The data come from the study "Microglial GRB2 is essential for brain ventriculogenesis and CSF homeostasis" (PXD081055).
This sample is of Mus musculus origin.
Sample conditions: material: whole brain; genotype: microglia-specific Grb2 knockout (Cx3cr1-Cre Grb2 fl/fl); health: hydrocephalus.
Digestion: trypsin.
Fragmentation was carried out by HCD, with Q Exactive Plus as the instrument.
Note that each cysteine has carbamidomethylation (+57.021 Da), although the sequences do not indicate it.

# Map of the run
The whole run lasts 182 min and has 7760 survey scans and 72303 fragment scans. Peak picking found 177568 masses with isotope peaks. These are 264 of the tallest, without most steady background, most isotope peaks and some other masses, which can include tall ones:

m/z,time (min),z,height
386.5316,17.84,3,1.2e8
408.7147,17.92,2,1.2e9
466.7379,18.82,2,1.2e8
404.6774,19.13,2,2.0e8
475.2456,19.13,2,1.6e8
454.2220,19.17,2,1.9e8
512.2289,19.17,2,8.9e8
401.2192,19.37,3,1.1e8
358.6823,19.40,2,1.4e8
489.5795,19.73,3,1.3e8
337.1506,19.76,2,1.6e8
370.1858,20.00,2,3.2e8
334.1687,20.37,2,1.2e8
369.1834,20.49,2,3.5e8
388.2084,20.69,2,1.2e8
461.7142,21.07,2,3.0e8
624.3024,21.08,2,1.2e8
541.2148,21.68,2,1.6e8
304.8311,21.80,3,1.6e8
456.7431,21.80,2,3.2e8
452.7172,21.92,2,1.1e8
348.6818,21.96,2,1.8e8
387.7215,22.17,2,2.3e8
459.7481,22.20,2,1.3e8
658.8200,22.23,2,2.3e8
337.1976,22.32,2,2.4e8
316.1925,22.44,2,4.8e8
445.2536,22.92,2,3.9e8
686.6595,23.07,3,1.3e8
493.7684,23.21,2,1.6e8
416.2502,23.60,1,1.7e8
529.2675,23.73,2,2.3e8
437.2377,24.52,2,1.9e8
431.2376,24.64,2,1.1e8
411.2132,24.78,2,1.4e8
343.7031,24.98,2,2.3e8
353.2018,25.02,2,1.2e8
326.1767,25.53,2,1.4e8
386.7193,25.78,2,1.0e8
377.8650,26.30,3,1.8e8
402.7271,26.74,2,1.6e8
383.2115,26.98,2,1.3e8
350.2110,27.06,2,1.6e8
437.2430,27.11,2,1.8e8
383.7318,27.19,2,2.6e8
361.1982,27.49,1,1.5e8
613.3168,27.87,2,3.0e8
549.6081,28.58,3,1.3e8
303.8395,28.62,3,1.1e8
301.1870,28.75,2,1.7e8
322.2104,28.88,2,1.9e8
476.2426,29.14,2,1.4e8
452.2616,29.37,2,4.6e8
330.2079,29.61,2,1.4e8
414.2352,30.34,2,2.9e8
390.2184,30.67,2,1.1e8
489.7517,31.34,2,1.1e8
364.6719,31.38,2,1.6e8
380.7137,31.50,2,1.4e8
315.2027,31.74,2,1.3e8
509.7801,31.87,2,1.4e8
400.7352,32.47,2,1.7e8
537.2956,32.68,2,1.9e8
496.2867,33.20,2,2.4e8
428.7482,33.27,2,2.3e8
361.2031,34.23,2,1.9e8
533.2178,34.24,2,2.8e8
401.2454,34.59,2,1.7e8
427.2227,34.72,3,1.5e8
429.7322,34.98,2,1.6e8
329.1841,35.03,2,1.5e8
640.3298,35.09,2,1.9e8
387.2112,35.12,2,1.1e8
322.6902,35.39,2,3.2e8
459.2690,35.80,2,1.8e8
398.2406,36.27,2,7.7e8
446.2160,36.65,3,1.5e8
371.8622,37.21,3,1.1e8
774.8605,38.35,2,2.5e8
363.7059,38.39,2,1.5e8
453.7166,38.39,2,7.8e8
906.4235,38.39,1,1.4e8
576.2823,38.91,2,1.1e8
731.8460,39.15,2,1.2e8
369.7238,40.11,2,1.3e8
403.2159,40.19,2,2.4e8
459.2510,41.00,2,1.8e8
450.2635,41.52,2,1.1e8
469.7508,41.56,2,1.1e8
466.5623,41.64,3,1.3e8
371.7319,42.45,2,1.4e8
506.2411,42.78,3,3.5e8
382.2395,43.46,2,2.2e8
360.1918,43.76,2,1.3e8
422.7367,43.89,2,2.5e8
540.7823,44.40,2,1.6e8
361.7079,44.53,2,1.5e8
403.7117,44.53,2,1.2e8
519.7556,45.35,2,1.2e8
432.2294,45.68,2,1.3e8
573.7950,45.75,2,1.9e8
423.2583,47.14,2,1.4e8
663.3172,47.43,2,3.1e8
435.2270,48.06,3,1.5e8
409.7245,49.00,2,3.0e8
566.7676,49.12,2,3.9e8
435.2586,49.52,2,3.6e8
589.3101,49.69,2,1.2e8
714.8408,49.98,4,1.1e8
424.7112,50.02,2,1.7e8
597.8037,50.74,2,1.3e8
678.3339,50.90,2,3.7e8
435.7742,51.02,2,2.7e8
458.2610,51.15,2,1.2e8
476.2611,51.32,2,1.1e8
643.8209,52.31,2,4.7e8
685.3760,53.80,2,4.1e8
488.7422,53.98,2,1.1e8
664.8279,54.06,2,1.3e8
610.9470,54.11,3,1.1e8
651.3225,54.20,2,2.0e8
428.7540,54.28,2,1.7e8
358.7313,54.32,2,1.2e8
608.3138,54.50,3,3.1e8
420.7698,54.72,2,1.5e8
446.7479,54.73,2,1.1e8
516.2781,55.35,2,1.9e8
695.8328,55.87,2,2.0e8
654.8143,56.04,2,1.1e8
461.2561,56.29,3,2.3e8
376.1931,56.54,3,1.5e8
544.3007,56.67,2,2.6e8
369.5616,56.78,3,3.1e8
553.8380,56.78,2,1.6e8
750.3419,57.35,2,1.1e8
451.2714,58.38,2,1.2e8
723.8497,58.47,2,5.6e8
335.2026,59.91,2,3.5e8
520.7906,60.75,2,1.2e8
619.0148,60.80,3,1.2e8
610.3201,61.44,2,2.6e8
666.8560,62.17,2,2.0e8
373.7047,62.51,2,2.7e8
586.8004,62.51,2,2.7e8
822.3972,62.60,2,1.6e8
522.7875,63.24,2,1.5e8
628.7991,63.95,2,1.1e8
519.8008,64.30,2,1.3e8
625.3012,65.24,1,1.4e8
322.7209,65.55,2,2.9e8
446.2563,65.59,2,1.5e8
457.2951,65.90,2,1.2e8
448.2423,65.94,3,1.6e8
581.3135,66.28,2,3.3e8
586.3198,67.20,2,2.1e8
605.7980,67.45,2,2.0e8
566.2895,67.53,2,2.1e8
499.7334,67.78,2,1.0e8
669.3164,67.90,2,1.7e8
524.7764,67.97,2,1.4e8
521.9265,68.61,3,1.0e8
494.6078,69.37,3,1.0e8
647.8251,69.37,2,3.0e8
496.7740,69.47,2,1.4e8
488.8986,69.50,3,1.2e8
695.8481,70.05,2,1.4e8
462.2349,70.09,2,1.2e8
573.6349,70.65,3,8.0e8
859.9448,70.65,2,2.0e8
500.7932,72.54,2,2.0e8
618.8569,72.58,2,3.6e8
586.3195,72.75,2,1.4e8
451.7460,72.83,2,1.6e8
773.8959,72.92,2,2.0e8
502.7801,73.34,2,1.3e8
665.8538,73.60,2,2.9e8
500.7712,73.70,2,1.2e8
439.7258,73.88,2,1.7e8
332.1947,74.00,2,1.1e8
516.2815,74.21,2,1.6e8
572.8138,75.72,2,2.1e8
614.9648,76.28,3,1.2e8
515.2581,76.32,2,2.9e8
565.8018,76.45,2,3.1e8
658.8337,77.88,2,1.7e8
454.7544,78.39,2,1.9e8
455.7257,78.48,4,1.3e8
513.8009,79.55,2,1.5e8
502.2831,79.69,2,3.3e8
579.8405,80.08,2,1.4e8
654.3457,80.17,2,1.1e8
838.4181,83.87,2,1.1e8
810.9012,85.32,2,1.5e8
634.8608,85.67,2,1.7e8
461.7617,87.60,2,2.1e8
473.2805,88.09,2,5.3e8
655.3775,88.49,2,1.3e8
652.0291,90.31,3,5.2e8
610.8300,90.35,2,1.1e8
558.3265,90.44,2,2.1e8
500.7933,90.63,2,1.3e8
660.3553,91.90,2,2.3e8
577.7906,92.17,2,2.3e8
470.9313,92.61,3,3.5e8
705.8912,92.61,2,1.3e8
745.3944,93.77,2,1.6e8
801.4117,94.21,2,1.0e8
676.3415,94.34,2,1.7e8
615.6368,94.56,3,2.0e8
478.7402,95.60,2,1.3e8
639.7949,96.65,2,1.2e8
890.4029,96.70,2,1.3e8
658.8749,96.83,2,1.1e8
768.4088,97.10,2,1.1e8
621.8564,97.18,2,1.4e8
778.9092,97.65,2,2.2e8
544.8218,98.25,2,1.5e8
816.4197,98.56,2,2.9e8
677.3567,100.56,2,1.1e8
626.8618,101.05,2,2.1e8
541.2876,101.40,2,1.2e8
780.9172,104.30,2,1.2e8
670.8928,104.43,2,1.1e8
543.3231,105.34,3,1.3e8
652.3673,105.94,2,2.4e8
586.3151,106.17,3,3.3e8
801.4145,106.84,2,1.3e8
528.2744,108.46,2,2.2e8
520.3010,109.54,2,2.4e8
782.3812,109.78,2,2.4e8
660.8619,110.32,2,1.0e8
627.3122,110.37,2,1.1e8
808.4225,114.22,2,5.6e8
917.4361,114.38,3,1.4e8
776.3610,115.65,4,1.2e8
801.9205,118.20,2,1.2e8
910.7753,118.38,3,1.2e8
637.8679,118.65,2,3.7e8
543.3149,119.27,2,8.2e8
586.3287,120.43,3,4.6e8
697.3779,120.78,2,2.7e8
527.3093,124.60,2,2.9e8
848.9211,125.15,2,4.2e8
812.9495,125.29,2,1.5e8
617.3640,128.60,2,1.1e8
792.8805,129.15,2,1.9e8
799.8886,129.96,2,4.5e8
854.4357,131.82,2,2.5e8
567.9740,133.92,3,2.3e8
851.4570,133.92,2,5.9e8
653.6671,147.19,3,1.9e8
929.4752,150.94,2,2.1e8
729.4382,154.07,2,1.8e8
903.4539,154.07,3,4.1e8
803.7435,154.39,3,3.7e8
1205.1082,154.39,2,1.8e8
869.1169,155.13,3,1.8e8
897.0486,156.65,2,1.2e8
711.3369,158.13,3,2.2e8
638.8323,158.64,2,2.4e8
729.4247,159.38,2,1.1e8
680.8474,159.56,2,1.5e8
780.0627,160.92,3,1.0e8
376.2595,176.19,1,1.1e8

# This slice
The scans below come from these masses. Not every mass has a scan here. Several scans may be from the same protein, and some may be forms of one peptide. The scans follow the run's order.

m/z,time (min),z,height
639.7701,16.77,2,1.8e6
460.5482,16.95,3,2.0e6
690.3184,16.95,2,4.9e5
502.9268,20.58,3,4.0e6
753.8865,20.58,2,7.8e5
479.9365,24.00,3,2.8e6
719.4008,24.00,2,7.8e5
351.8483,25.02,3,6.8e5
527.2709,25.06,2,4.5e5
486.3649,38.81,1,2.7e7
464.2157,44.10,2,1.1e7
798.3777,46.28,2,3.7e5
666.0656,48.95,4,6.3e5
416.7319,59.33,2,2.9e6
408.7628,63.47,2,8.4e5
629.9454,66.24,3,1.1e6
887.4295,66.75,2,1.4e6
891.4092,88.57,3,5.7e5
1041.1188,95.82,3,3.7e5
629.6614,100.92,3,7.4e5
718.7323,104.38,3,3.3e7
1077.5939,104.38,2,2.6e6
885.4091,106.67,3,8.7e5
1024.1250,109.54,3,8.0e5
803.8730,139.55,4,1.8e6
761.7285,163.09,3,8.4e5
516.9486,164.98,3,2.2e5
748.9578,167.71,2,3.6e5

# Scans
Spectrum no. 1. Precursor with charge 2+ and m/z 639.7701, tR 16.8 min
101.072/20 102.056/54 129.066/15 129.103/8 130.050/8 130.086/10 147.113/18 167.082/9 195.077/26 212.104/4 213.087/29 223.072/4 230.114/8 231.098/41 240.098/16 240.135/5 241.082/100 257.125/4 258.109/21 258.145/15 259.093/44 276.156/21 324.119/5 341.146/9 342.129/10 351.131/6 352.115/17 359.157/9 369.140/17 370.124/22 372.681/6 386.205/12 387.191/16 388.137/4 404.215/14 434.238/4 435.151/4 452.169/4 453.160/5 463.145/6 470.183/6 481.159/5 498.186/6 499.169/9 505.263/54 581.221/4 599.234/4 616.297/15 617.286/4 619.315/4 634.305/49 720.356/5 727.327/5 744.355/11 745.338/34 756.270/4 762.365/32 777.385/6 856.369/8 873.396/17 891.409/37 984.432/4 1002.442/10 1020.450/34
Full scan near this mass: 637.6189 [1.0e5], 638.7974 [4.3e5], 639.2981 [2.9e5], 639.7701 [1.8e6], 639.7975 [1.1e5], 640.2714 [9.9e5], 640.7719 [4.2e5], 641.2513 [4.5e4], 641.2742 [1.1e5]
What it could be: {"EEEEQETQEK": 0.99}
Protein: Neurofilament medium polypeptide (Nefm, P08553)
Labelled peaks: 241.082: b2-H2O | 505.263: y4 | 102.056: a1 | 634.305: y5 | 259.093: b2 | 231.098: a2 | 891.409: y7 | 1020.450: y8 | 745.338: y6-NH3 | 762.365: y6 | 370.124: b3-H2O | 258.109: int(EQ) | 276.156: y2 | 101.072: Imm-Q | 147.113: y1 | 873.396: y7-H2O | 240.098: int(EQ-H2O) | 387.191: y3-NH3 | 616.297: y5-H2O | 258.145: y2-H2O | 404.215: y3 | 386.205: y3-H2O | 744.355: y6-H2O | 130.086: y1-NH3 | 1002.442: y8-H2O | 359.157: int(QET) | 341.146: int(QET-H2O) | 499.169: b4-H2O | 129.103: y1-H2O | 230.114: int(TQ) | 372.681: y6-H2O++ | 212.104: int(TQ-H2O) | 388.137: b3 | 756.270: b6-H2O

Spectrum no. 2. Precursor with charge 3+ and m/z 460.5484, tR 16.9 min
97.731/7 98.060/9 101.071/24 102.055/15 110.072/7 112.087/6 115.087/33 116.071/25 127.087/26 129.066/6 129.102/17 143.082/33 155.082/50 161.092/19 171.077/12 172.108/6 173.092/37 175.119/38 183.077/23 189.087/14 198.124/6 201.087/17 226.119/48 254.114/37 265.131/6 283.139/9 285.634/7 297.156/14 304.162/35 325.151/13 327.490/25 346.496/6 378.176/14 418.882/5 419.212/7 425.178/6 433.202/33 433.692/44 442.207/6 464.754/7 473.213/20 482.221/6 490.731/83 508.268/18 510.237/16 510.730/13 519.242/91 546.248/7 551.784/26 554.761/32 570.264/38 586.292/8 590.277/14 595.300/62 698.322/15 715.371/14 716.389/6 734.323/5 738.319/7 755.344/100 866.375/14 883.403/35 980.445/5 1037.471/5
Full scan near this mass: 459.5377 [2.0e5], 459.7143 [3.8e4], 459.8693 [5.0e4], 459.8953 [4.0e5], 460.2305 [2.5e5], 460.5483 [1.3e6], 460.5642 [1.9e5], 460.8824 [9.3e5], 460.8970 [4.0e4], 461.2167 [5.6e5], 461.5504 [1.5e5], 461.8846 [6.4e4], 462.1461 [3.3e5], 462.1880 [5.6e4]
What it could be: {"EAAAGPQGQHEER": 0.99}
Protein: Microtubule-associated protein 1S (Map1s, Q8C052)
Labelled peaks: 755.344: y6 | 519.242: y9++ | 490.731: y8++ | 155.082: int(GP) | 226.119: int(PQ) | 433.692: y7-NH3++ | 570.264: y4 | 175.119: y1 | 173.092: a2 | 254.114: b3-H2O | 304.162: y2 | 883.403: y7 | 433.202: y3 | 115.087: int(AA-CO) | 143.082: int(AA) | 554.761: y10++ | 127.087: int(GP-CO) | 101.071: Imm-Q | 183.077: b2-H2O | 201.087: b2 | 510.237: y9-H2O++ | 102.055: a1 | 698.322: y5 | 378.176: y6++ | 297.156: int(AAGP) | 866.375: y7-NH3 | 590.277: y11++ | 510.730: y9-NH3++ | 325.151: b4-H2O | 283.139: int(GPQ) | 110.072: Imm-H | 546.248: y10-NH3++ | 285.634: y4++ | 738.319: y6-NH3 | 442.207: y7++ | 482.221: y8-NH3++ | 129.066: int(AG) | 112.087: Imm-R-NH3 | 198.124: int(PQ-CO) | 1037.471: y9

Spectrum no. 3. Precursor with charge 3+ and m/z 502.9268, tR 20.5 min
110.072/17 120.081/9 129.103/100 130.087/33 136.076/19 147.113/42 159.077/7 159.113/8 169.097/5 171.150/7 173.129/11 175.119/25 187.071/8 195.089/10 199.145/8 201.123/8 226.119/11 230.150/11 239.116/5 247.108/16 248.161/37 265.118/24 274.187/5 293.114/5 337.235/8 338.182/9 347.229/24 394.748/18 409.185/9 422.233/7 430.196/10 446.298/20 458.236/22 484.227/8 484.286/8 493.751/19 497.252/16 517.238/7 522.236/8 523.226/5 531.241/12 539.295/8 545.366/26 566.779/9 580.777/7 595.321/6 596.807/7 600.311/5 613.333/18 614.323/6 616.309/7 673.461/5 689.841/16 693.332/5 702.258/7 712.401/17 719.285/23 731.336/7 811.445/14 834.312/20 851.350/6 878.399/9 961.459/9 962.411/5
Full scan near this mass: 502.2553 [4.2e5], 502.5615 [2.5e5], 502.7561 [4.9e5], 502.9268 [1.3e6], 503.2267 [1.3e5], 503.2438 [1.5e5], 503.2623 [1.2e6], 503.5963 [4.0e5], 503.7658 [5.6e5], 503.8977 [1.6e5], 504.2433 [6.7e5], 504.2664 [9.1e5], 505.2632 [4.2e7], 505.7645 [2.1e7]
What it could be: {"KGEDSSDDKVVVTK": 0.99}
Protein: Neurofilament medium polypeptide (Nefm, P08553)
Labelled peaks: 129.103: y1-H2O | 147.113: y1 | 248.161: y2 | 130.087: y1-NH3 | 545.366: y5 | 347.229: y3 | 719.285: b7 | 834.312: b8 | 446.298: y4 | 394.748: y7++ | 497.252: prec-NH3+++ | 689.841: y13++ | 531.241: b10++ | 230.150: y2-H2O | 173.129: int(VT-CO) | 430.196: b4 | 539.295: y10++ | 187.071: int(GE) | 522.236: b10-H2O++ | 201.123: int(VT) | 199.145: int(VV) | 337.235: y6++ | 580.777: b11++ | 171.150: int(VV-CO) | 596.807: y11++ | 159.077: int(GE-CO) | 702.258: b7-NH3 | 962.411: b9 | 673.461: y6 | 169.097: b2-NH3

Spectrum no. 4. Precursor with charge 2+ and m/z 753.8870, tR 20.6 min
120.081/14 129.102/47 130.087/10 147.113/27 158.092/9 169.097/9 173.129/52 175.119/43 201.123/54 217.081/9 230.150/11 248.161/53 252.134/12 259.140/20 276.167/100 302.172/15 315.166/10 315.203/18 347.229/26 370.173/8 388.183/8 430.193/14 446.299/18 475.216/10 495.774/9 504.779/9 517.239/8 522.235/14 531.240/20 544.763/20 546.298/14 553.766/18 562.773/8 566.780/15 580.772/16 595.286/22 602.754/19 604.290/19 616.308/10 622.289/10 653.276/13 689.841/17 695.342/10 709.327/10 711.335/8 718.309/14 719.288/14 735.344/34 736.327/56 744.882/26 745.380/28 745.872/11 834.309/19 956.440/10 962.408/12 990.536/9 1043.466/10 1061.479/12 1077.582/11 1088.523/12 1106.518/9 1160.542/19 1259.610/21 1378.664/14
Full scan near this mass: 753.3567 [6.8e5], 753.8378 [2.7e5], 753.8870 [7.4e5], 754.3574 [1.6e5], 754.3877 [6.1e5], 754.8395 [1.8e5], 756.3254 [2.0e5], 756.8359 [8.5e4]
The same neutral mass as scan 3, in a different charge state and at about the same time. Recurring here: that scan's b9, b10++, b11++, y1, y2, y3, y4 and y13++.
What it could be: {"KGEDSSDDKVVVTK": 0.99}
Protein: Neurofilament medium polypeptide (Nefm, P08553)
Labelled peaks: 248.161: y2 | 129.102: y1-H2O | 745.380: prec-NH3++ | 147.113: y1 | 347.229: y3 | 744.882: prec-H2O++ | 1259.610: b12 | 531.240: b10++ | 834.309: b8 | 1160.542: b11 | 446.299: y4 | 689.841: y13++ | 580.772: b11++ | 719.288: b7 | 1378.664: y13 | 430.193: b4 | 522.235: b10-H2O++ | 1061.479: b10 | 962.408: b9 | 1077.582: y10 | 230.150: y2-H2O | 1043.466: b10-H2O | 130.087: y1-NH3 | 315.166: b3 | 169.097: b2-NH3 | 495.774: y9++ | 990.536: y9

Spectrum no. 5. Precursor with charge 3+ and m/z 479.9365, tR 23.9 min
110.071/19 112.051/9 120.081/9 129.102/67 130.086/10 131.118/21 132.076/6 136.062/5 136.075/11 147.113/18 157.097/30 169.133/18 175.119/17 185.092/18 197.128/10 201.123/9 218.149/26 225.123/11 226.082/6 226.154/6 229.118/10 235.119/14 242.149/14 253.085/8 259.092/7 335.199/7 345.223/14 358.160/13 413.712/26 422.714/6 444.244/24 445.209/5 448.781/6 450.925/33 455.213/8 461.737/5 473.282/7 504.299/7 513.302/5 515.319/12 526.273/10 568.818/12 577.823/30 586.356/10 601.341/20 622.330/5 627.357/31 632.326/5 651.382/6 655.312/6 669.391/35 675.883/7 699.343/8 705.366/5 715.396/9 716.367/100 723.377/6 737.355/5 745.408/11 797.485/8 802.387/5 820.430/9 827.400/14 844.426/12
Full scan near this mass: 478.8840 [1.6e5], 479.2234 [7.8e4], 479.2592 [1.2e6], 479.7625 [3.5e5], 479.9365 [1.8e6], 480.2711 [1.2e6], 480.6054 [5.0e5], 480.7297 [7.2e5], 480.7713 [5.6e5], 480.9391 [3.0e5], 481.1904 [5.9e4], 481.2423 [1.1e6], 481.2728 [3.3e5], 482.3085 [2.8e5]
What it could be: {"SPVEEVKPKPEAK": 0.99}
Protein: Neurofilament medium polypeptide (Nefm, P08553)
Labelled peaks: 129.102: y1-H2O | 669.391: y6 | 450.925: y12+++ | 627.357: y11++ | 157.097: a2 | 577.823: y10++ | 218.149: y2 | 444.244: y4 | 185.092: b2 | 147.113: y1 | 358.160: int(VEE) | 568.818: y10-H2O++ | 130.086: y1-NH3 | 201.123: y2-NH3 | 455.213: int(PVEE) | 797.485: y7 | 675.883: y12++ | 504.299: y9-H2O++ | 335.199: y6++ | 651.382: y6-H2O | 448.781: y8++ | 513.302: y9++

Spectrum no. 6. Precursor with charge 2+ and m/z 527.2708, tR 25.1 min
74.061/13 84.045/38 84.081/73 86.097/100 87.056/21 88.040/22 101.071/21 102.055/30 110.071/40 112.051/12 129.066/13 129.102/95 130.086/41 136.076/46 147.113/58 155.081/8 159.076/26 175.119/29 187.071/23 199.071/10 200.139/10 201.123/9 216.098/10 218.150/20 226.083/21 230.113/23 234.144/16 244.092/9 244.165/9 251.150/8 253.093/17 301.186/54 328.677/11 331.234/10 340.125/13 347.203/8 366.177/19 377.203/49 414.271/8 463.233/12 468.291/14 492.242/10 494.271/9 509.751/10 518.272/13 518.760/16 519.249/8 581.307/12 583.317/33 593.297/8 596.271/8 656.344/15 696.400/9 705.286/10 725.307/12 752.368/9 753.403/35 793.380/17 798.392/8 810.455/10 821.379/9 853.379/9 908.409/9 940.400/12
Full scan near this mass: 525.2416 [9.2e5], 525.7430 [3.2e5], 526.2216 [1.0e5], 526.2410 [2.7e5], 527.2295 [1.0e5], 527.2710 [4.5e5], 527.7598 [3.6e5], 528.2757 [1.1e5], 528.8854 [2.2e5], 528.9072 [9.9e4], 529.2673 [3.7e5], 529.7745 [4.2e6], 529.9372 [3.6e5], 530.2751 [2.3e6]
What it could be: {"ENNIDHIAK": 0.99}
Protein: Acyl-CoA-binding domain-containing protein 6 (Acbd6, Q9D061)
Labelled peaks: 86.097: Imm-L/I | 129.102: y1-H2O | 84.081: Imm-K-NH3 | 147.113: y1 | 130.086: y1-NH3 | 110.071: Imm-H | 84.045: Imm-E-H2O | 583.317: y5 | 102.055: a1 | 88.040: Imm-D | 226.083: b2-H2O | 87.056: Imm-N | 218.150: y2 | 366.177: int(IDH) | 518.760: prec-NH3++ | 468.291: y4 | 340.125: b3-H2O | 331.234: y3 | 200.139: y2-H2O | 705.286: b6-H2O | 216.098: a2 | 244.092: b2 | 696.400: y6 | 201.123: y2-NH3

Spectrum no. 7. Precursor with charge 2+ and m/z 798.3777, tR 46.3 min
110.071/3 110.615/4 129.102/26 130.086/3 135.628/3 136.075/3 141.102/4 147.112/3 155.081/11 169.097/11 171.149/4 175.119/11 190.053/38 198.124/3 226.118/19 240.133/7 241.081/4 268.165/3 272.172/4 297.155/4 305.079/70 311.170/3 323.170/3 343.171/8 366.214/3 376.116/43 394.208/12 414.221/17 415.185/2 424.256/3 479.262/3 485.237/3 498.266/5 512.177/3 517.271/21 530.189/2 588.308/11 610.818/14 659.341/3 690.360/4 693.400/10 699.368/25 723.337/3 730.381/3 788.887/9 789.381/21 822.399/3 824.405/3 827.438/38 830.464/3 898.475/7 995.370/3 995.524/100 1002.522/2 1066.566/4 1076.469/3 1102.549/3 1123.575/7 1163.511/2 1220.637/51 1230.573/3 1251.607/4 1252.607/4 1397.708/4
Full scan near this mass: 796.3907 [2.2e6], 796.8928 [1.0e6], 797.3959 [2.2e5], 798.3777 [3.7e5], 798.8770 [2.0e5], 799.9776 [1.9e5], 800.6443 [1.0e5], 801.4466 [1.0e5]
What it could be: {"[Acetyl]-M[Oxidation]DAPGAPAPAAAPSSAR": 0.99}
Protein: Rho-related GTP-binding protein RhoF (Rhof, Q8BYP3)
Labelled peaks: 995.524: y11 | 305.079: b2 | 1220.637: y14 | 376.116: b3 | 190.053: b1 | 827.438: y9 | 517.271: y5 | 226.118: int(APG) | 414.221: y9++ | 610.818: y14++ | 394.208: int(PGAPA) | 175.119: y1 | 169.097: int(AP) | 155.081: int(PG) | 588.308: y6 | 1123.575: y13 | 898.475: y10 | 240.133: int(APA) | 498.266: y11++ | 297.155: int(APGA) | 1066.566: y12 | 241.081: b2-CH4SO | 141.102: int(AP-CO) | 659.341: y7 | 730.381: y8 | 323.170: int(PGAP) | 512.177: b5-H2O | 479.262: int(PAPAAA) | 311.170: int(APAA) | 530.189: b5

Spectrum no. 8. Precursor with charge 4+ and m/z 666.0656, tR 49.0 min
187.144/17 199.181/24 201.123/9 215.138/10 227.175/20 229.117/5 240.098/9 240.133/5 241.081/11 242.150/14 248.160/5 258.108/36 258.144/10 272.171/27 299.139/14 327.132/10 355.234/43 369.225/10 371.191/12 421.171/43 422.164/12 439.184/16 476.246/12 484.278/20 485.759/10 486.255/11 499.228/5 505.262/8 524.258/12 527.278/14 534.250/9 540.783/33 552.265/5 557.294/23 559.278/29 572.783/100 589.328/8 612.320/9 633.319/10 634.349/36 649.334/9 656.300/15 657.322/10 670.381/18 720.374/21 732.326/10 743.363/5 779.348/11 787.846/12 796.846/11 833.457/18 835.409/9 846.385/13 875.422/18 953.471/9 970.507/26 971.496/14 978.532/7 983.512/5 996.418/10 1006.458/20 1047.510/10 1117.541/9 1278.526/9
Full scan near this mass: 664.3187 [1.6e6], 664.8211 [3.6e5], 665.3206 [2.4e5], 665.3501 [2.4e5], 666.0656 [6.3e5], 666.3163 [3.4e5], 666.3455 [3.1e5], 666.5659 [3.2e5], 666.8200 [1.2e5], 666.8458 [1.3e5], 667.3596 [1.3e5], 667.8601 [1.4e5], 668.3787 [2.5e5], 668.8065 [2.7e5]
What it could be: {"KEDIAINGEVEGKEEEEQETQEK": 0.90}
Protein: Neurofilament medium polypeptide (Nefm, P08553)
Labelled peaks: 557.294: b5 | 670.381: b6 | 846.385: y14++ | 787.846: y13-H2O++ | 796.846: y13++ | 486.255: b4 | 996.418: y17++ | 258.144: b2 | 732.326: y12++ | 1278.526: y10 | 953.471: b9-NH3 | 505.262: y4 | 240.133: b2-H2O
Probable second peptide in the scan: TIM[Oxidation]HLMINNTK (2+), giving 215.138: b2 | 248.160: y2 | 476.246: y4 | 589.328: y5 | 612.320: b5 | 720.374: y6 | 833.457: y7 | 970.507: y8 | 1117.541: y9

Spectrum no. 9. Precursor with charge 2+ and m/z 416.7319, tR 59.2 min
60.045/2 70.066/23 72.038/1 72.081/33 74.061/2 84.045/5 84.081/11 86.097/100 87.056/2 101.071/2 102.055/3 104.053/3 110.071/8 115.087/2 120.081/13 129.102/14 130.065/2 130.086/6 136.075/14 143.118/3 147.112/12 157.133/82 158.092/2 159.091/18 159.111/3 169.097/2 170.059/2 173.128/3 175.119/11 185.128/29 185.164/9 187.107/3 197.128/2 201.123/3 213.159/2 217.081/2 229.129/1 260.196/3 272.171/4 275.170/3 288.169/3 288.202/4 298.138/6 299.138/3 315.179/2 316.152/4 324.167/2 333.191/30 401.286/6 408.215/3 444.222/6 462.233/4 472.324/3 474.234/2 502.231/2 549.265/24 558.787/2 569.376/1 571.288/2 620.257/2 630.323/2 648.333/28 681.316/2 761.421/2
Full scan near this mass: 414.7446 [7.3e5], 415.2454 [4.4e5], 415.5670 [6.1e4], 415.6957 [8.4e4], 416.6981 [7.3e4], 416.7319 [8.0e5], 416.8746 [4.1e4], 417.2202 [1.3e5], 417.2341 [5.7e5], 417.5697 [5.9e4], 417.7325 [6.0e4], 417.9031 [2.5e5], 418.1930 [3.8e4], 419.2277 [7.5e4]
What it could be: {"ALVSEWK": 0.99}
Protein: DNA damage-binding protein 1 (Ddb1, Q3U1J4)
Labelled peaks: 86.097: Imm-L/I | 157.133: a2 | 72.081: Imm-V | 333.191: y2 | 185.128: b2 | 648.333: y5 | 549.265: y4 | 159.091: Imm-W | 129.102: y1-H2O | 147.112: y1 | 84.081: Imm-K-NH3 | 185.164: int(LV-CO) | 130.086: y1-NH3 | 298.138: int(VSE-H2O) | 444.222: y3-H2O | 84.045: Imm-E-H2O | 462.233: y3 | 316.152: int(VSE) | 102.055: Imm-E | 408.215: prec-NH3++ | 502.231: int(VSEW) | 217.081: int(SE) | 60.045: Imm-S | 630.323: y5-H2O | 213.159: int(LV) | 761.421: y6 | 315.179: y2-H2O
Probable second peptide in the scan: VSHIEDPALIR (3+), giving 175.119: y1 | 187.107: b2 | 288.202: y2 | 324.167: b3 | 401.286: y3 | 472.324: y4 | 569.376: y5 | 681.316: b6

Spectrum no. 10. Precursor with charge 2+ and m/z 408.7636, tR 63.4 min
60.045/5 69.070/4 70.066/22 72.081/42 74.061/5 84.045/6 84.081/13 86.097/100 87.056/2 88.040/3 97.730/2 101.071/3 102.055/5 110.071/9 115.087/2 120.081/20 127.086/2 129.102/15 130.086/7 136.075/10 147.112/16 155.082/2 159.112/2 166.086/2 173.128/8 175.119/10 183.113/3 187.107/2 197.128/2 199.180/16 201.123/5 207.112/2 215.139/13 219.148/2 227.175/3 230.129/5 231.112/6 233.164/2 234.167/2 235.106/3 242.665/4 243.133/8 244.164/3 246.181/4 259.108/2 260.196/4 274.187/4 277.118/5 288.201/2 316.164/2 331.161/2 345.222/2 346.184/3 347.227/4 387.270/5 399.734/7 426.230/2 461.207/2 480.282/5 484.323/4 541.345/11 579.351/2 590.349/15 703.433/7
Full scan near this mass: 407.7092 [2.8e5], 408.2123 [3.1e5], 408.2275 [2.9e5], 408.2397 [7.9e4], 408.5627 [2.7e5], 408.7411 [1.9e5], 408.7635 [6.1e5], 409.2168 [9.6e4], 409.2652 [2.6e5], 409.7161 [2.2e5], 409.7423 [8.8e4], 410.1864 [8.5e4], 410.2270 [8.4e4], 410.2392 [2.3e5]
What it could be: {"ILSGVVTK": 0.20, "ILKDSIK": 0.15, "ILGSVSLK": 0.10, "other": 0.55}
Different peptides fit this precursor.
Protein: Small ribosomal subunit protein uS17 (Rps11, P62281), if the peptide is right
Labelled peaks, taking the likeliest candidate: 86.097: Imm-L/I | 72.081: Imm-V | 147.112: y1 | 199.180: a2 | 590.349: y6 | 129.102: y1-H2O | 215.139: y4-NH3++ | 84.081: Imm-K-NH3 | 173.128: int(LS-CO) | 703.433: y7 | 130.086: y1-NH3 | 201.123: int(LS) | 60.045: Imm-S | 74.061: Imm-T | 347.227: y3 | 227.175: b2 | 183.113: int(LS-H2O)

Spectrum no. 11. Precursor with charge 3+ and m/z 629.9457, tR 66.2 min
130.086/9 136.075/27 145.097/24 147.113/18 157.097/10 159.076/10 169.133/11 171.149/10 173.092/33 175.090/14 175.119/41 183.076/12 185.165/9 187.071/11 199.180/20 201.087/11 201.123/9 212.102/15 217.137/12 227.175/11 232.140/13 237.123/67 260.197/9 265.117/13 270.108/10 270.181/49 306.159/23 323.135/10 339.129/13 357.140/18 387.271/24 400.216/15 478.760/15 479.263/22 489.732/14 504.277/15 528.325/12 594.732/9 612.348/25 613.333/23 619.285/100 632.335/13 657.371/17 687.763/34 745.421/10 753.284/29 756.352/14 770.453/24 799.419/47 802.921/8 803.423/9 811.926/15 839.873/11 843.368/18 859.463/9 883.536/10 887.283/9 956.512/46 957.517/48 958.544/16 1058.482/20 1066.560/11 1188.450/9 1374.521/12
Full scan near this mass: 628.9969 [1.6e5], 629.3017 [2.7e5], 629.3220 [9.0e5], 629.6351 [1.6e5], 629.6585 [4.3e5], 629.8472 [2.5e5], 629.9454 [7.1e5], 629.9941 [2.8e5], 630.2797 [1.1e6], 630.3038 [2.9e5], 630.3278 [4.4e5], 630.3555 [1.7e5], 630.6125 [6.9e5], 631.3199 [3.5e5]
What it could be: {"GVIIMGEDDDSHPSEMR": 0.99}
Protein: PITH domain-containing protein 1 (Pithd1, Q8BWR2)
Labelled peaks: 619.285: y5 | 270.181: b3 | 175.119: y1 | 687.763: y12++ | 753.284: y13++ | 306.159: y2 | 843.368: y7 | 756.352: y6 | 1374.521: y12 | 157.097: b2 | 1188.450: y10 | 594.732: y10++

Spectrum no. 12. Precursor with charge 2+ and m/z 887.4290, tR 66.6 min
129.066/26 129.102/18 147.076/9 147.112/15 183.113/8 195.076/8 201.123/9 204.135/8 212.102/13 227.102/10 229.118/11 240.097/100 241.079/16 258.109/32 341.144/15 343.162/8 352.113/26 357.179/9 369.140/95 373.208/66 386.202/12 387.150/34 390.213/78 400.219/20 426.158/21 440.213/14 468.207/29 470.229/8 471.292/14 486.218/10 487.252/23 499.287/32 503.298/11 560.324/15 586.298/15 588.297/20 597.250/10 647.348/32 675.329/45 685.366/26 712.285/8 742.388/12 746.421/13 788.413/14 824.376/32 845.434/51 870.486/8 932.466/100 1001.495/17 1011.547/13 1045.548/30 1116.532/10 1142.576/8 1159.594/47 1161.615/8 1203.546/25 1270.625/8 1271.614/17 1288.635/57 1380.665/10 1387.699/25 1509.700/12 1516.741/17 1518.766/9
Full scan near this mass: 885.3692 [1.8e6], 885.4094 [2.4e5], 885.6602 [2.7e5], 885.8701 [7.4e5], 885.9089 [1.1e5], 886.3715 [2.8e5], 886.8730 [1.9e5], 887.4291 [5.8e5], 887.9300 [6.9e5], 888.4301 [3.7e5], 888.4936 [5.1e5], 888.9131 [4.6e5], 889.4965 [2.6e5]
What it could be: {"EQEVENLSGLSTNPEK": 0.99}
Protein: Lysosome-associated membrane glycoprotein 5 (Lamp5, Q9D387)
Labelled peaks: 240.097: b2-H2O | 932.466: y9 | 369.140: b3-H2O | 373.208: y3 | 1288.635: y12 | 845.434: y8 | 1159.594: y11 | 675.329: y6 | 387.150: b3 | 258.109: b2 | 824.376: b7-H2O | 1045.548: y10 | 468.207: b4-H2O | 1387.699: y13 | 487.252: y4 | 588.297: y5 | 129.102: y1-H2O | 1516.741: y14 | 1271.614: y12-NH3 | 241.079: b2-NH3 | 147.112: y1 | 341.144: int(NPE) | 788.413: y7 | 212.102: int(NP) | 229.118: int(EV) | 227.102: int(PE) | 486.218: b4 | 597.250: b5-H2O | 201.123: int(LS) | 357.179: int(QEV) | 183.113: int(LS-H2O) | 343.162: int(VEN) | 470.229: y4-NH3 | 1270.625: y12-H2O | 1142.576: y11-NH3

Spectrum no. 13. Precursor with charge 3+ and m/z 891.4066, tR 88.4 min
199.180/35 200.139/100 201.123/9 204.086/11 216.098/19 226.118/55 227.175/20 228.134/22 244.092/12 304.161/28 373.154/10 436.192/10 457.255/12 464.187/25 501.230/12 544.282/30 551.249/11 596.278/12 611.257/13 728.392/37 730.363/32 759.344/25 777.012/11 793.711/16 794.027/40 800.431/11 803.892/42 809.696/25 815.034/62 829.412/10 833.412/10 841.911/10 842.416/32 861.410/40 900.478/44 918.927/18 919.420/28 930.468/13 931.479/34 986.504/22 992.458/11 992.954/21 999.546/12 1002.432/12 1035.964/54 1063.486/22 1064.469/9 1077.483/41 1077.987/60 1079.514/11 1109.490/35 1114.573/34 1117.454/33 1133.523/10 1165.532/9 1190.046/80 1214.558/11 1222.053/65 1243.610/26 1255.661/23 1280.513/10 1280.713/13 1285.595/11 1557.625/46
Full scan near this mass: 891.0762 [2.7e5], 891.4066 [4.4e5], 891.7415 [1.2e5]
What it could be: {"NIPQM[Oxidation]SFDDTEREPEQTFSLNR isolated at M+2": 0.85, "N[Deamidated]IPQM[Oxidation]SFDDTEREPEQTFSLNR isolated at M+1": 0.05}
The 1 Da shift has two readings: isotope or deamidation.
Protein: PITH domain-containing protein 1 (Pithd1, Q8BWR2)
Labelled peaks, taking the likeliest candidate: 200.139: a2 | 1190.046: y20-CH4SO++ | 1222.053: y20++ | 815.034: y20+++ | 1035.964: y17++ | 803.892: y13++ | 861.410: y14++ | 1109.490: y18++ | 228.134: b2 | 992.954: y16++ isotope | 918.927: y15++ | 992.458: y16++ | 373.154: int(PQM[Oxidation])

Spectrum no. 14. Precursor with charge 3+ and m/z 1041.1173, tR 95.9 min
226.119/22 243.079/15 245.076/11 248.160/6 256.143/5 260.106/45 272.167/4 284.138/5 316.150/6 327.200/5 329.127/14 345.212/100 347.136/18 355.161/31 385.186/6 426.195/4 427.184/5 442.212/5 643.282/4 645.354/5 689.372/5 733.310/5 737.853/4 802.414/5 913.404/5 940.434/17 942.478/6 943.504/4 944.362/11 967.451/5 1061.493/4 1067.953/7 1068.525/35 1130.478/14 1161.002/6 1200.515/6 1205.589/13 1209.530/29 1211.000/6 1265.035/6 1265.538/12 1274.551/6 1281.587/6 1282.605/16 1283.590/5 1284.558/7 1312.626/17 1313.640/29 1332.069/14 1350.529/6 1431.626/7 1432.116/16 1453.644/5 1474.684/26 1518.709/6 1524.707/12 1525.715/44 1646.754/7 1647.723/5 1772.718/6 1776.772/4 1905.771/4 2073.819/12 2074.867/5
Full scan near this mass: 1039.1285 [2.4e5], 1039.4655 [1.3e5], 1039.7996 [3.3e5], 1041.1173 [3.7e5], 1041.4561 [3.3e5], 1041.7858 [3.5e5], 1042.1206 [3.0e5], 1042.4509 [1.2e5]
What it could be: {"MQSLDEPWTEEEGDGPDHPYYNSVPTK": 0.90}
Protein: SHC-transforming protein 3 (Shc3, Q61120)
Labelled peaks: 345.212: y3 | 260.106: b2 | 1068.525: y9 | 1209.530: y21++ | 1474.684: y13 | 347.136: b3 | 1432.116: y25++ isotope | 243.079: b2-NH3 | 329.127: b3-H2O | 1205.589: y10 | 1265.538: y22-NH3++ | 245.076: int(DE) | 1067.953: y19++ | 1431.626: y25++ | 1646.754: y15 | 1200.515: y21-H2O++ | 1161.002: y20++ | 316.150: int(SLD) | 1265.035: y22-H2O++ | 385.186: int(PWT) | 248.160: y2 | 442.212: b4-H2O | 645.354: y6 | 284.138: int(PW) | 327.200: y3-H2O | 256.143: int(PW-CO) | 737.853: y13++

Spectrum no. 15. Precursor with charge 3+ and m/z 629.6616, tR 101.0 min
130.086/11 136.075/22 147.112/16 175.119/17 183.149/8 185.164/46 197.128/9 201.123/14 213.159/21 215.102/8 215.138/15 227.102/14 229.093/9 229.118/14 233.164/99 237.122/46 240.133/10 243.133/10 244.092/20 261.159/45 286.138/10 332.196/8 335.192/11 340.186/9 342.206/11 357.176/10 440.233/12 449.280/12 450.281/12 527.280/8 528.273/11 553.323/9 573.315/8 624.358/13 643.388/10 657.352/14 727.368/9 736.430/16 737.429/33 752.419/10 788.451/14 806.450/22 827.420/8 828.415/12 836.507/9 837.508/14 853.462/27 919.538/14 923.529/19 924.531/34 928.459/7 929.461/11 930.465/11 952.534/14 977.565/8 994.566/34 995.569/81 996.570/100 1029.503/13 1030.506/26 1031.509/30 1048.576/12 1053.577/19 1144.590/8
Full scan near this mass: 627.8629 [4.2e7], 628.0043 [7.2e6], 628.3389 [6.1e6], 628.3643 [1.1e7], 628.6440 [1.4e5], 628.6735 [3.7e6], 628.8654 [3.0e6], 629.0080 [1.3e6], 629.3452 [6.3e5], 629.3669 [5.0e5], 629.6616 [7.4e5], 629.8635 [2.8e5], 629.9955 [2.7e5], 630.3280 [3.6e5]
What it could be: {"TYNNLDITVTQALQHR": 0.99}
Protein: 5'-AMP-activated protein kinase subunit gamma-2 (Prkag2, Q91WG5)
Labelled peaks: 237.122: a2 | 853.462: y7 | 136.075: Imm-Y | 1053.577: y9 | 175.119: y1 | 952.534: y8 | 624.358: y5 | 440.233: y3 | 752.419: y6 | 553.323: y4

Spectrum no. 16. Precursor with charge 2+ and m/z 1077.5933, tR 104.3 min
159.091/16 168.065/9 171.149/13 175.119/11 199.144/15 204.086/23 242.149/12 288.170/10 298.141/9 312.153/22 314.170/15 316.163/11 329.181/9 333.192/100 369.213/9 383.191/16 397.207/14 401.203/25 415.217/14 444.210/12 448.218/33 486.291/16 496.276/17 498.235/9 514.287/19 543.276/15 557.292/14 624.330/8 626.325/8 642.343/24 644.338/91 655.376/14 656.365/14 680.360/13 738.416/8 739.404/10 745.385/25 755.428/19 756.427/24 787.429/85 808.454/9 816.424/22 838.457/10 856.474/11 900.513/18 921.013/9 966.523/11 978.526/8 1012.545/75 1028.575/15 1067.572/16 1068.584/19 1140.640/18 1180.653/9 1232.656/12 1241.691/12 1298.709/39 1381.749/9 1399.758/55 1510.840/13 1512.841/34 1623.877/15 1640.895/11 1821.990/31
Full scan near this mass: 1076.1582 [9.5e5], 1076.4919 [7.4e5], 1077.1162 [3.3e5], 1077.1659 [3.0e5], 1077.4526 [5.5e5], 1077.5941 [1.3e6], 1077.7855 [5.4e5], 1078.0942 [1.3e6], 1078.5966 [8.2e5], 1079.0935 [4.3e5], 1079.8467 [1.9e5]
What it could be: {"VVDSLQLTGTKPVATPVDWK": 0.99}
Protein: Peroxiredoxin-6 (Prdx6, O08709)
Labelled peaks: 333.192: y2 | 644.338: y5 | 1012.545: y9 | 1399.758: y13 | 1298.709: y12 | 1512.841: y14 | 448.218: y3 | 1821.990: b18 | 745.385: y6 | 401.203: b4 | 642.343: b6 | 312.153: int(PVD) | 816.424: y7 | 1068.584: prec-H2O++ | 755.428: b7 | 514.287: b5 | 1140.640: y10 | 496.276: b5-H2O | 159.091: Imm-W | 383.191: b4-H2O | 486.291: a5 | 1623.877: y15-NH3 | 314.170: b3 | 199.144: b2 | 415.217: int(VDSL) | 1510.840: b15 | 171.149: a2 | 444.210: int(DSLQ) | 242.149: int(LQ) | 1241.691: y11 | 1640.895: y15 | 856.474: b8 | 316.163: y2-NH3 | 921.013: y17++ | 498.235: int(PVDW) | 329.181: int(SLQ) | 369.213: int(PVAT) | 1381.749: y13-H2O | 626.325: y5-H2O | 978.526: y18++ | 624.330: b6-H2O

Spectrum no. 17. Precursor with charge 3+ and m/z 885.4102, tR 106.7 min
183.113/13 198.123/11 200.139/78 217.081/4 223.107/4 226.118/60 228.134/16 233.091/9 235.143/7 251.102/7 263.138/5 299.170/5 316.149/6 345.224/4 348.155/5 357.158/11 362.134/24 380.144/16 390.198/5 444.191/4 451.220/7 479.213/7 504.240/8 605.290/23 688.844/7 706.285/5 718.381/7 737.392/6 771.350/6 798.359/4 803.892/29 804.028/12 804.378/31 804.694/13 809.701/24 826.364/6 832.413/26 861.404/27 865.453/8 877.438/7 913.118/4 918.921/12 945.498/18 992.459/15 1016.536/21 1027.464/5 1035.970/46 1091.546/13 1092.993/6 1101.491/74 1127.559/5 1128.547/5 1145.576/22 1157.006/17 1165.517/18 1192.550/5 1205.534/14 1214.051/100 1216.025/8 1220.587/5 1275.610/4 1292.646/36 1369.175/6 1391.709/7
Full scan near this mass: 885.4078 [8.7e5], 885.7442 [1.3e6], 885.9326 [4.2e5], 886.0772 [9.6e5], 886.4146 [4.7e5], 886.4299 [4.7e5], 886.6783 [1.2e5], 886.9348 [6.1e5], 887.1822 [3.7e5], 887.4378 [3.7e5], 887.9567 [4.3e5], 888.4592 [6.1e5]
What it could be: {"NIPQMSFDDTEREPEQTFSLNR": 0.99}
Protein: PITH domain-containing protein 1 (Pithd1, Q8BWR2)
Labelled peaks: 1214.051: y20++ | 200.139: a2 | 1101.491: y18++ | 226.118: int(PQ) | 1035.970: y17++ | 803.892: y13++ | 861.404: y14++ | 809.701: y20+++ | 1165.517: y19++ | 1157.006: y19-NH3++ | 228.134: b2 | 992.459: y16++ | 1205.534: y20-NH3++ | 1091.546: y9 | 918.921: y15++ | 198.123: int(PQ-CO) | 357.158: int(PQM) | 865.453: y7 | 688.844: y11++ | 737.392: y6 | 706.285: int(PQMSFD) | 1220.587: y10 | 1027.464: y17-NH3++ | 217.081: int(DT) | 444.191: int(PQMS)

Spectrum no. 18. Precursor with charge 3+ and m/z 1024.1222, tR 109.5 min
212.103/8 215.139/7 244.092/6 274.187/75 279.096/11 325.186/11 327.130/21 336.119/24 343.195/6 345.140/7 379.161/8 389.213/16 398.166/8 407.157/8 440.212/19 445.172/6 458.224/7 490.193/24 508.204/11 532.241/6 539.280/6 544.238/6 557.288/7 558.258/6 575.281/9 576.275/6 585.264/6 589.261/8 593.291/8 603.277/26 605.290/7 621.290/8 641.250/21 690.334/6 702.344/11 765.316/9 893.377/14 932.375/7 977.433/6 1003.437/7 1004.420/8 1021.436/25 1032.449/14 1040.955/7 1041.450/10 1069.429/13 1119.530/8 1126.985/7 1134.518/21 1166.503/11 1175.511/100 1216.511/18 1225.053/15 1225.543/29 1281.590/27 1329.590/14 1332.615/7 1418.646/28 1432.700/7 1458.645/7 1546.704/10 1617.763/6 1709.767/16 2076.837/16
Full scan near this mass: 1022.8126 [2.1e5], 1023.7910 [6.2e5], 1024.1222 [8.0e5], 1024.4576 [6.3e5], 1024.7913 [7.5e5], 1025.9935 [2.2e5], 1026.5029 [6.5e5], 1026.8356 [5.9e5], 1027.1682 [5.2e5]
What it could be: {"YDGATIVPGDQGADYQHFIQQCTDDVR isolated at M+1": 0.90}
Protein: Coactosin-like protein (Cotl1, Q9CQI6)
Labelled peaks: 1175.511: y20++ | 274.187: y2 | 1418.646: y11 | 1281.590: y10 | 603.277: b6-H2O | 1021.436: y8 | 336.119: b3 | 490.193: b5-H2O | 1134.518: y9 | 389.213: y3 | 1709.767: y13 | 1225.053: y21++ | 893.377: y7 | 1032.449: y17-NH3++ | 279.096: b2 | 702.344: b7-H2O | 508.204: b5 | 1166.503: y20-H2O++ | 1546.704: y12 | 1041.450: y17++ isotope | 765.316: y6 | 621.290: b6 | 398.166: int(PGDQ) | 593.291: a6 | 407.157: b4 | 379.161: a4 | 605.290: y5 | 345.140: int(DGAT) | 1126.985: y19++ | 215.139: int(TI) | 1040.955: y17++ | 244.092: int(DQ) | 343.195: int(GATI)

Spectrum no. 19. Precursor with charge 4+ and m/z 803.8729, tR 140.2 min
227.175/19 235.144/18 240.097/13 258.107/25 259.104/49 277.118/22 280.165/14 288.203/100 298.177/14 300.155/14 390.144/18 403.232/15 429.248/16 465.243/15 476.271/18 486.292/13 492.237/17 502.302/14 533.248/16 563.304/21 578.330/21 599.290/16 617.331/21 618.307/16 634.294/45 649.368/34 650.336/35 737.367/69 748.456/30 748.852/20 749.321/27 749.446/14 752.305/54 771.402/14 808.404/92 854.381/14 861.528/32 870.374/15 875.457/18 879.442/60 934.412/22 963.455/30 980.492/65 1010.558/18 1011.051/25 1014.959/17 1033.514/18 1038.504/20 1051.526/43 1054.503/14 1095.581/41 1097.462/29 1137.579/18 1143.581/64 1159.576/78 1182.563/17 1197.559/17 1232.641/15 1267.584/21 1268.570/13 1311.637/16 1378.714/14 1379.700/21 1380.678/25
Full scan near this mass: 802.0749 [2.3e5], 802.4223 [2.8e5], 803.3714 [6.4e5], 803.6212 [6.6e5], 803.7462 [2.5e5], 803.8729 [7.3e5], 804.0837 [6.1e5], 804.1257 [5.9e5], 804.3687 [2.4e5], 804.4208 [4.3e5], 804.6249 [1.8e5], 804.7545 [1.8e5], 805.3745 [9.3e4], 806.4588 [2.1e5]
What it could be: unidentified

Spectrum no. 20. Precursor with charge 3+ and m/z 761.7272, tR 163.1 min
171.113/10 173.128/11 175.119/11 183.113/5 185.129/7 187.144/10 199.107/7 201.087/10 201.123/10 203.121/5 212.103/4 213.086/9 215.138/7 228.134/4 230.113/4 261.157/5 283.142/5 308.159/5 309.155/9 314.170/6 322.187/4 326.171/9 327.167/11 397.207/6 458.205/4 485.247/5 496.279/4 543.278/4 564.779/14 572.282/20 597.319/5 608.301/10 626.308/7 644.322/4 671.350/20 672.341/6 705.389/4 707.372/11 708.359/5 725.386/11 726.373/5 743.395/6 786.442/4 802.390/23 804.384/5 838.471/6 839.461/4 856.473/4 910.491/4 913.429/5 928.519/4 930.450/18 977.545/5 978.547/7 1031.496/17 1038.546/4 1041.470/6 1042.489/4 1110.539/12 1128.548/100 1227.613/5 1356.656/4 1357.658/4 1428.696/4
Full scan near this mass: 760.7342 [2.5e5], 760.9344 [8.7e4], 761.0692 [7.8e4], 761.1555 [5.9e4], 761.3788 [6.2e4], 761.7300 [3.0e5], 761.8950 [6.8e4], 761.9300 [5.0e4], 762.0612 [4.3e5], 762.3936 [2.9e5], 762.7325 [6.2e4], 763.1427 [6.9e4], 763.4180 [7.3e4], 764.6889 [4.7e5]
What it could be: {"ETLAQTVLAEVPTQMVSYFR": 0.99}
Protein: Copine-1 (Cpne1, Q8C166)
Labelled peaks: 1128.548: y9 | 802.390: y6 | 572.282: y4 | 671.350: y5 | 930.450: y7 | 1031.496: y8 | 564.779: y9++ | 1110.539: y9-H2O | 725.386: b7-H2O | 175.119: y1 | 173.128: int(TV-CO) | 327.167: int(PTQ) | 201.123: int(TV) | 201.087: int(AE) | 171.113: int(PT-CO) | 187.144: int(TL-CO) | 213.086: b2-H2O | 326.171: b3-H2O | 309.155: int(PTQ-H2O) | 199.107: int(PT) | 215.138: int(TL) | 626.308: b6-H2O | 185.129: int(LA) | 397.207: b4-H2O | 838.471: b8-H2O | 314.170: int(LAE) | 743.395: b7 | 1227.613: y10 | 913.429: y7-NH3 | 485.247: y3 | 726.373: b7-NH3 | 183.113: int(TV-H2O) | 230.113: int(QT) | 458.205: int(PTQM) | 644.322: b6 | 212.103: int(QT-H2O) | 910.491: b9-NH3 | 856.473: b8 | 1357.658: y11 isotope | 1038.546: b10-H2O | 1356.656: y11 | 543.278: b5 | 322.187: y2

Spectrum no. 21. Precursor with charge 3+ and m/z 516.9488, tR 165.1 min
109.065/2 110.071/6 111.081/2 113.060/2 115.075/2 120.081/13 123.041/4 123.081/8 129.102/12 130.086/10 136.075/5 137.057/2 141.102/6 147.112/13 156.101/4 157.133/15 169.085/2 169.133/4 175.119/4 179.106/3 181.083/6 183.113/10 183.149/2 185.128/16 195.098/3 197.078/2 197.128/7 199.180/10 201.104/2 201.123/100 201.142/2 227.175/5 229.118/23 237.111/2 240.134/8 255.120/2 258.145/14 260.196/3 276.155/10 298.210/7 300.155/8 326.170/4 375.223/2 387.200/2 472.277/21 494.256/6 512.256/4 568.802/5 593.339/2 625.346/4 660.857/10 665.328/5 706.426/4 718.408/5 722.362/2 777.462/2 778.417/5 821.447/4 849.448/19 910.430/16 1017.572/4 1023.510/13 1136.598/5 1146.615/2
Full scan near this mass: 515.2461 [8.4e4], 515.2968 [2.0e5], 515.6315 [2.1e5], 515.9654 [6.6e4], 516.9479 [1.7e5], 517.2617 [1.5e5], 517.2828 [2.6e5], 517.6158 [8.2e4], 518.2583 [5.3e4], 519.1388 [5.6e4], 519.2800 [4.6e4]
What it could be: {"DLAILLGMLDPVEK, carrying a sodium ion in place of a proton (+21.982 Da) at an undetermined site": 0.90}
Protein: Peroxiredoxin-6 (Prdx6, O08709)
Labelled peaks: 201.123: a2 | 229.118: b2 | 472.277: y4 | 185.128: int(LA) | 910.430: y8 | 157.133: int(LA-CO) | 258.145: y2-H2O | 147.112: y1 | 1023.510: y9 | 129.102: y1-H2O | 276.155: y2 | 130.086: y1-NH3 | 660.857: y12++ | 199.180: int(IL-CO) | 300.155: b3 | 298.210: int(LAI) | 197.128: int(PV) | 227.175: int(IL) | 568.802: y10++ | 1136.598: y10 | 625.346: y11++ | 326.170: int(PVE) | 169.133: int(PV-CO) | 512.256: y9++ | 722.362: y6 | 375.223: y3

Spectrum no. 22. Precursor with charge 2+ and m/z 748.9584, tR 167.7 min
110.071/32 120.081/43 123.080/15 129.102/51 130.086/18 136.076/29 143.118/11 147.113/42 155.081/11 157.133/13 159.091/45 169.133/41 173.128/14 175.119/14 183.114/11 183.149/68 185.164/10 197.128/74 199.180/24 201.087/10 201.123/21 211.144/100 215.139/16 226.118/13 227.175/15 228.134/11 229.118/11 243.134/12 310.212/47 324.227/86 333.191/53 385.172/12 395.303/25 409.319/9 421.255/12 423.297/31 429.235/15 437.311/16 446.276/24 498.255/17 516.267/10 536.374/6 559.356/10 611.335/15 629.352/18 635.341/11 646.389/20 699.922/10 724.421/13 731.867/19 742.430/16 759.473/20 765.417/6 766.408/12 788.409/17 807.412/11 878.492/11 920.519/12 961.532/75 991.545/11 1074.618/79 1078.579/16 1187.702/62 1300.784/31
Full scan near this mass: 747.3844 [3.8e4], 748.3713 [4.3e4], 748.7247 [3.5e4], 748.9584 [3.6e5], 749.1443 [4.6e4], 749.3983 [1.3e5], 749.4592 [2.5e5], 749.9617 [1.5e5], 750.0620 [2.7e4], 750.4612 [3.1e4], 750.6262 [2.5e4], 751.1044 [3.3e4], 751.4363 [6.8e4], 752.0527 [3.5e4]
What it could be: {"VPLLLSDLSLLWK": 0.99}
Protein: Trafficking protein particle complex 8 (Trappc8, A0A286YCX6)
Labelled peaks: 211.144: int(PL) | 324.227: int(PLL) | 1074.618: y9 | 961.532: y8 | 197.128: b2 | 183.149: int(PL-CO) | 1187.702: y10 | 333.191: y2 | 129.102: y1-H2O | 310.212: b3 | 159.091: Imm-W | 147.113: y1 | 169.133: a2 | 423.297: b4 | 1300.784: y11 | 395.303: a4 | 446.276: y3 | 199.180: int(LL-CO) | 201.123: int(LS) | 646.389: y5 | 759.473: y6 | 130.086: y1-NH3 | 437.311: int(PLLL) | 227.175: int(LL) | 429.235: y7-NH3++ | 173.128: int(LS-CO) | 183.114: int(LS-H2O) | 229.118: int(DL) | 559.356: y4 | 536.374: b5

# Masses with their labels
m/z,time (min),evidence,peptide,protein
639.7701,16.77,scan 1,EEEEQETQEK,Nefm
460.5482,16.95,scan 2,EAAAGPQGQHEER,Map1s
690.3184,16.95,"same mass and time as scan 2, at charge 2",EAAAGPQGQHEER,Map1s
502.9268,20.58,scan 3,KGEDSSDDKVVVTK,Nefm
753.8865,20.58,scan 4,KGEDSSDDKVVVTK,Nefm
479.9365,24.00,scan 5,SPVEEVKPKPEAK,Nefm
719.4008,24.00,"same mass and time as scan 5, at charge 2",SPVEEVKPKPEAK,Nefm
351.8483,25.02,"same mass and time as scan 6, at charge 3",ENNIDHIAK,Acbd6
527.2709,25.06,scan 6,ENNIDHIAK,Acbd6
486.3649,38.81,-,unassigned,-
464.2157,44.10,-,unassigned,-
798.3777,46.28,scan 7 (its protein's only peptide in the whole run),[Acetyl]-M[Oxidation]DAPGAPAPAAAPSSAR,Rhof (rests on one peptide)
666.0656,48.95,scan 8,KEDIAINGEVEGKEEEEQETQEK,Nefm
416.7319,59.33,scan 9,ALVSEWK,Ddb1
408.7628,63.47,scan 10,ILSGVVTK (only a guess),"Rps11, if the peptide is right"
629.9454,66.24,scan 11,GVIIMGEDDDSHPSEMR,Pithd1
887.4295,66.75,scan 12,EQEVENLSGLSTNPEK,Lamp5
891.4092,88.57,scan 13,NIPQM[Oxidation]SFDDTEREPEQTFSLNR isolated at M+2,Pithd1
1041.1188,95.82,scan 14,MQSLDEPWTEEEGDGPDHPYYNSVPTK,Shc3
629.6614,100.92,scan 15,TYNNLDITVTQALQHR,Prkag2
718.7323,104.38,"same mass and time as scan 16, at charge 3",VVDSLQLTGTKPVATPVDWK,Prdx6
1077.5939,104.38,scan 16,VVDSLQLTGTKPVATPVDWK,Prdx6
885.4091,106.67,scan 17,NIPQMSFDDTEREPEQTFSLNR,Pithd1
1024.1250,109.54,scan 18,YDGATIVPGDQGADYQHFIQQCTDDVR isolated at M+1,Cotl1
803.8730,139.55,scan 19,unassigned,-
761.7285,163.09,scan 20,ETLAQTVLAEVPTQMVSYFR,Cpne1
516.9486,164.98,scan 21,"DLAILLGMLDPVEK and a sodium ion in place of a proton (+21.982 Da), position not fixed by the fragments",Prdx6
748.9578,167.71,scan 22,VPLLLSDLSLLWK,Trappc8

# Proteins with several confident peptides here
- Scans 1, 3, 4, 5 and 8: 4 peptides of Neurofilament medium polypeptide (Nefm, P08553). These scans cover residues 610-622, 729-751 and 775-788 of its 848 residues.
- Scans 11, 13 and 17: 2 peptides of PITH domain-containing protein 1 (Pithd1, Q8BWR2). These scans cover residues 90-106 and 110-131 of its 211 residues.
- Scans 16 and 21: 2 peptides of Peroxiredoxin-6 (Prdx6, O08709). These scans cover residues 109-122 and 163-182 of its 224 residues.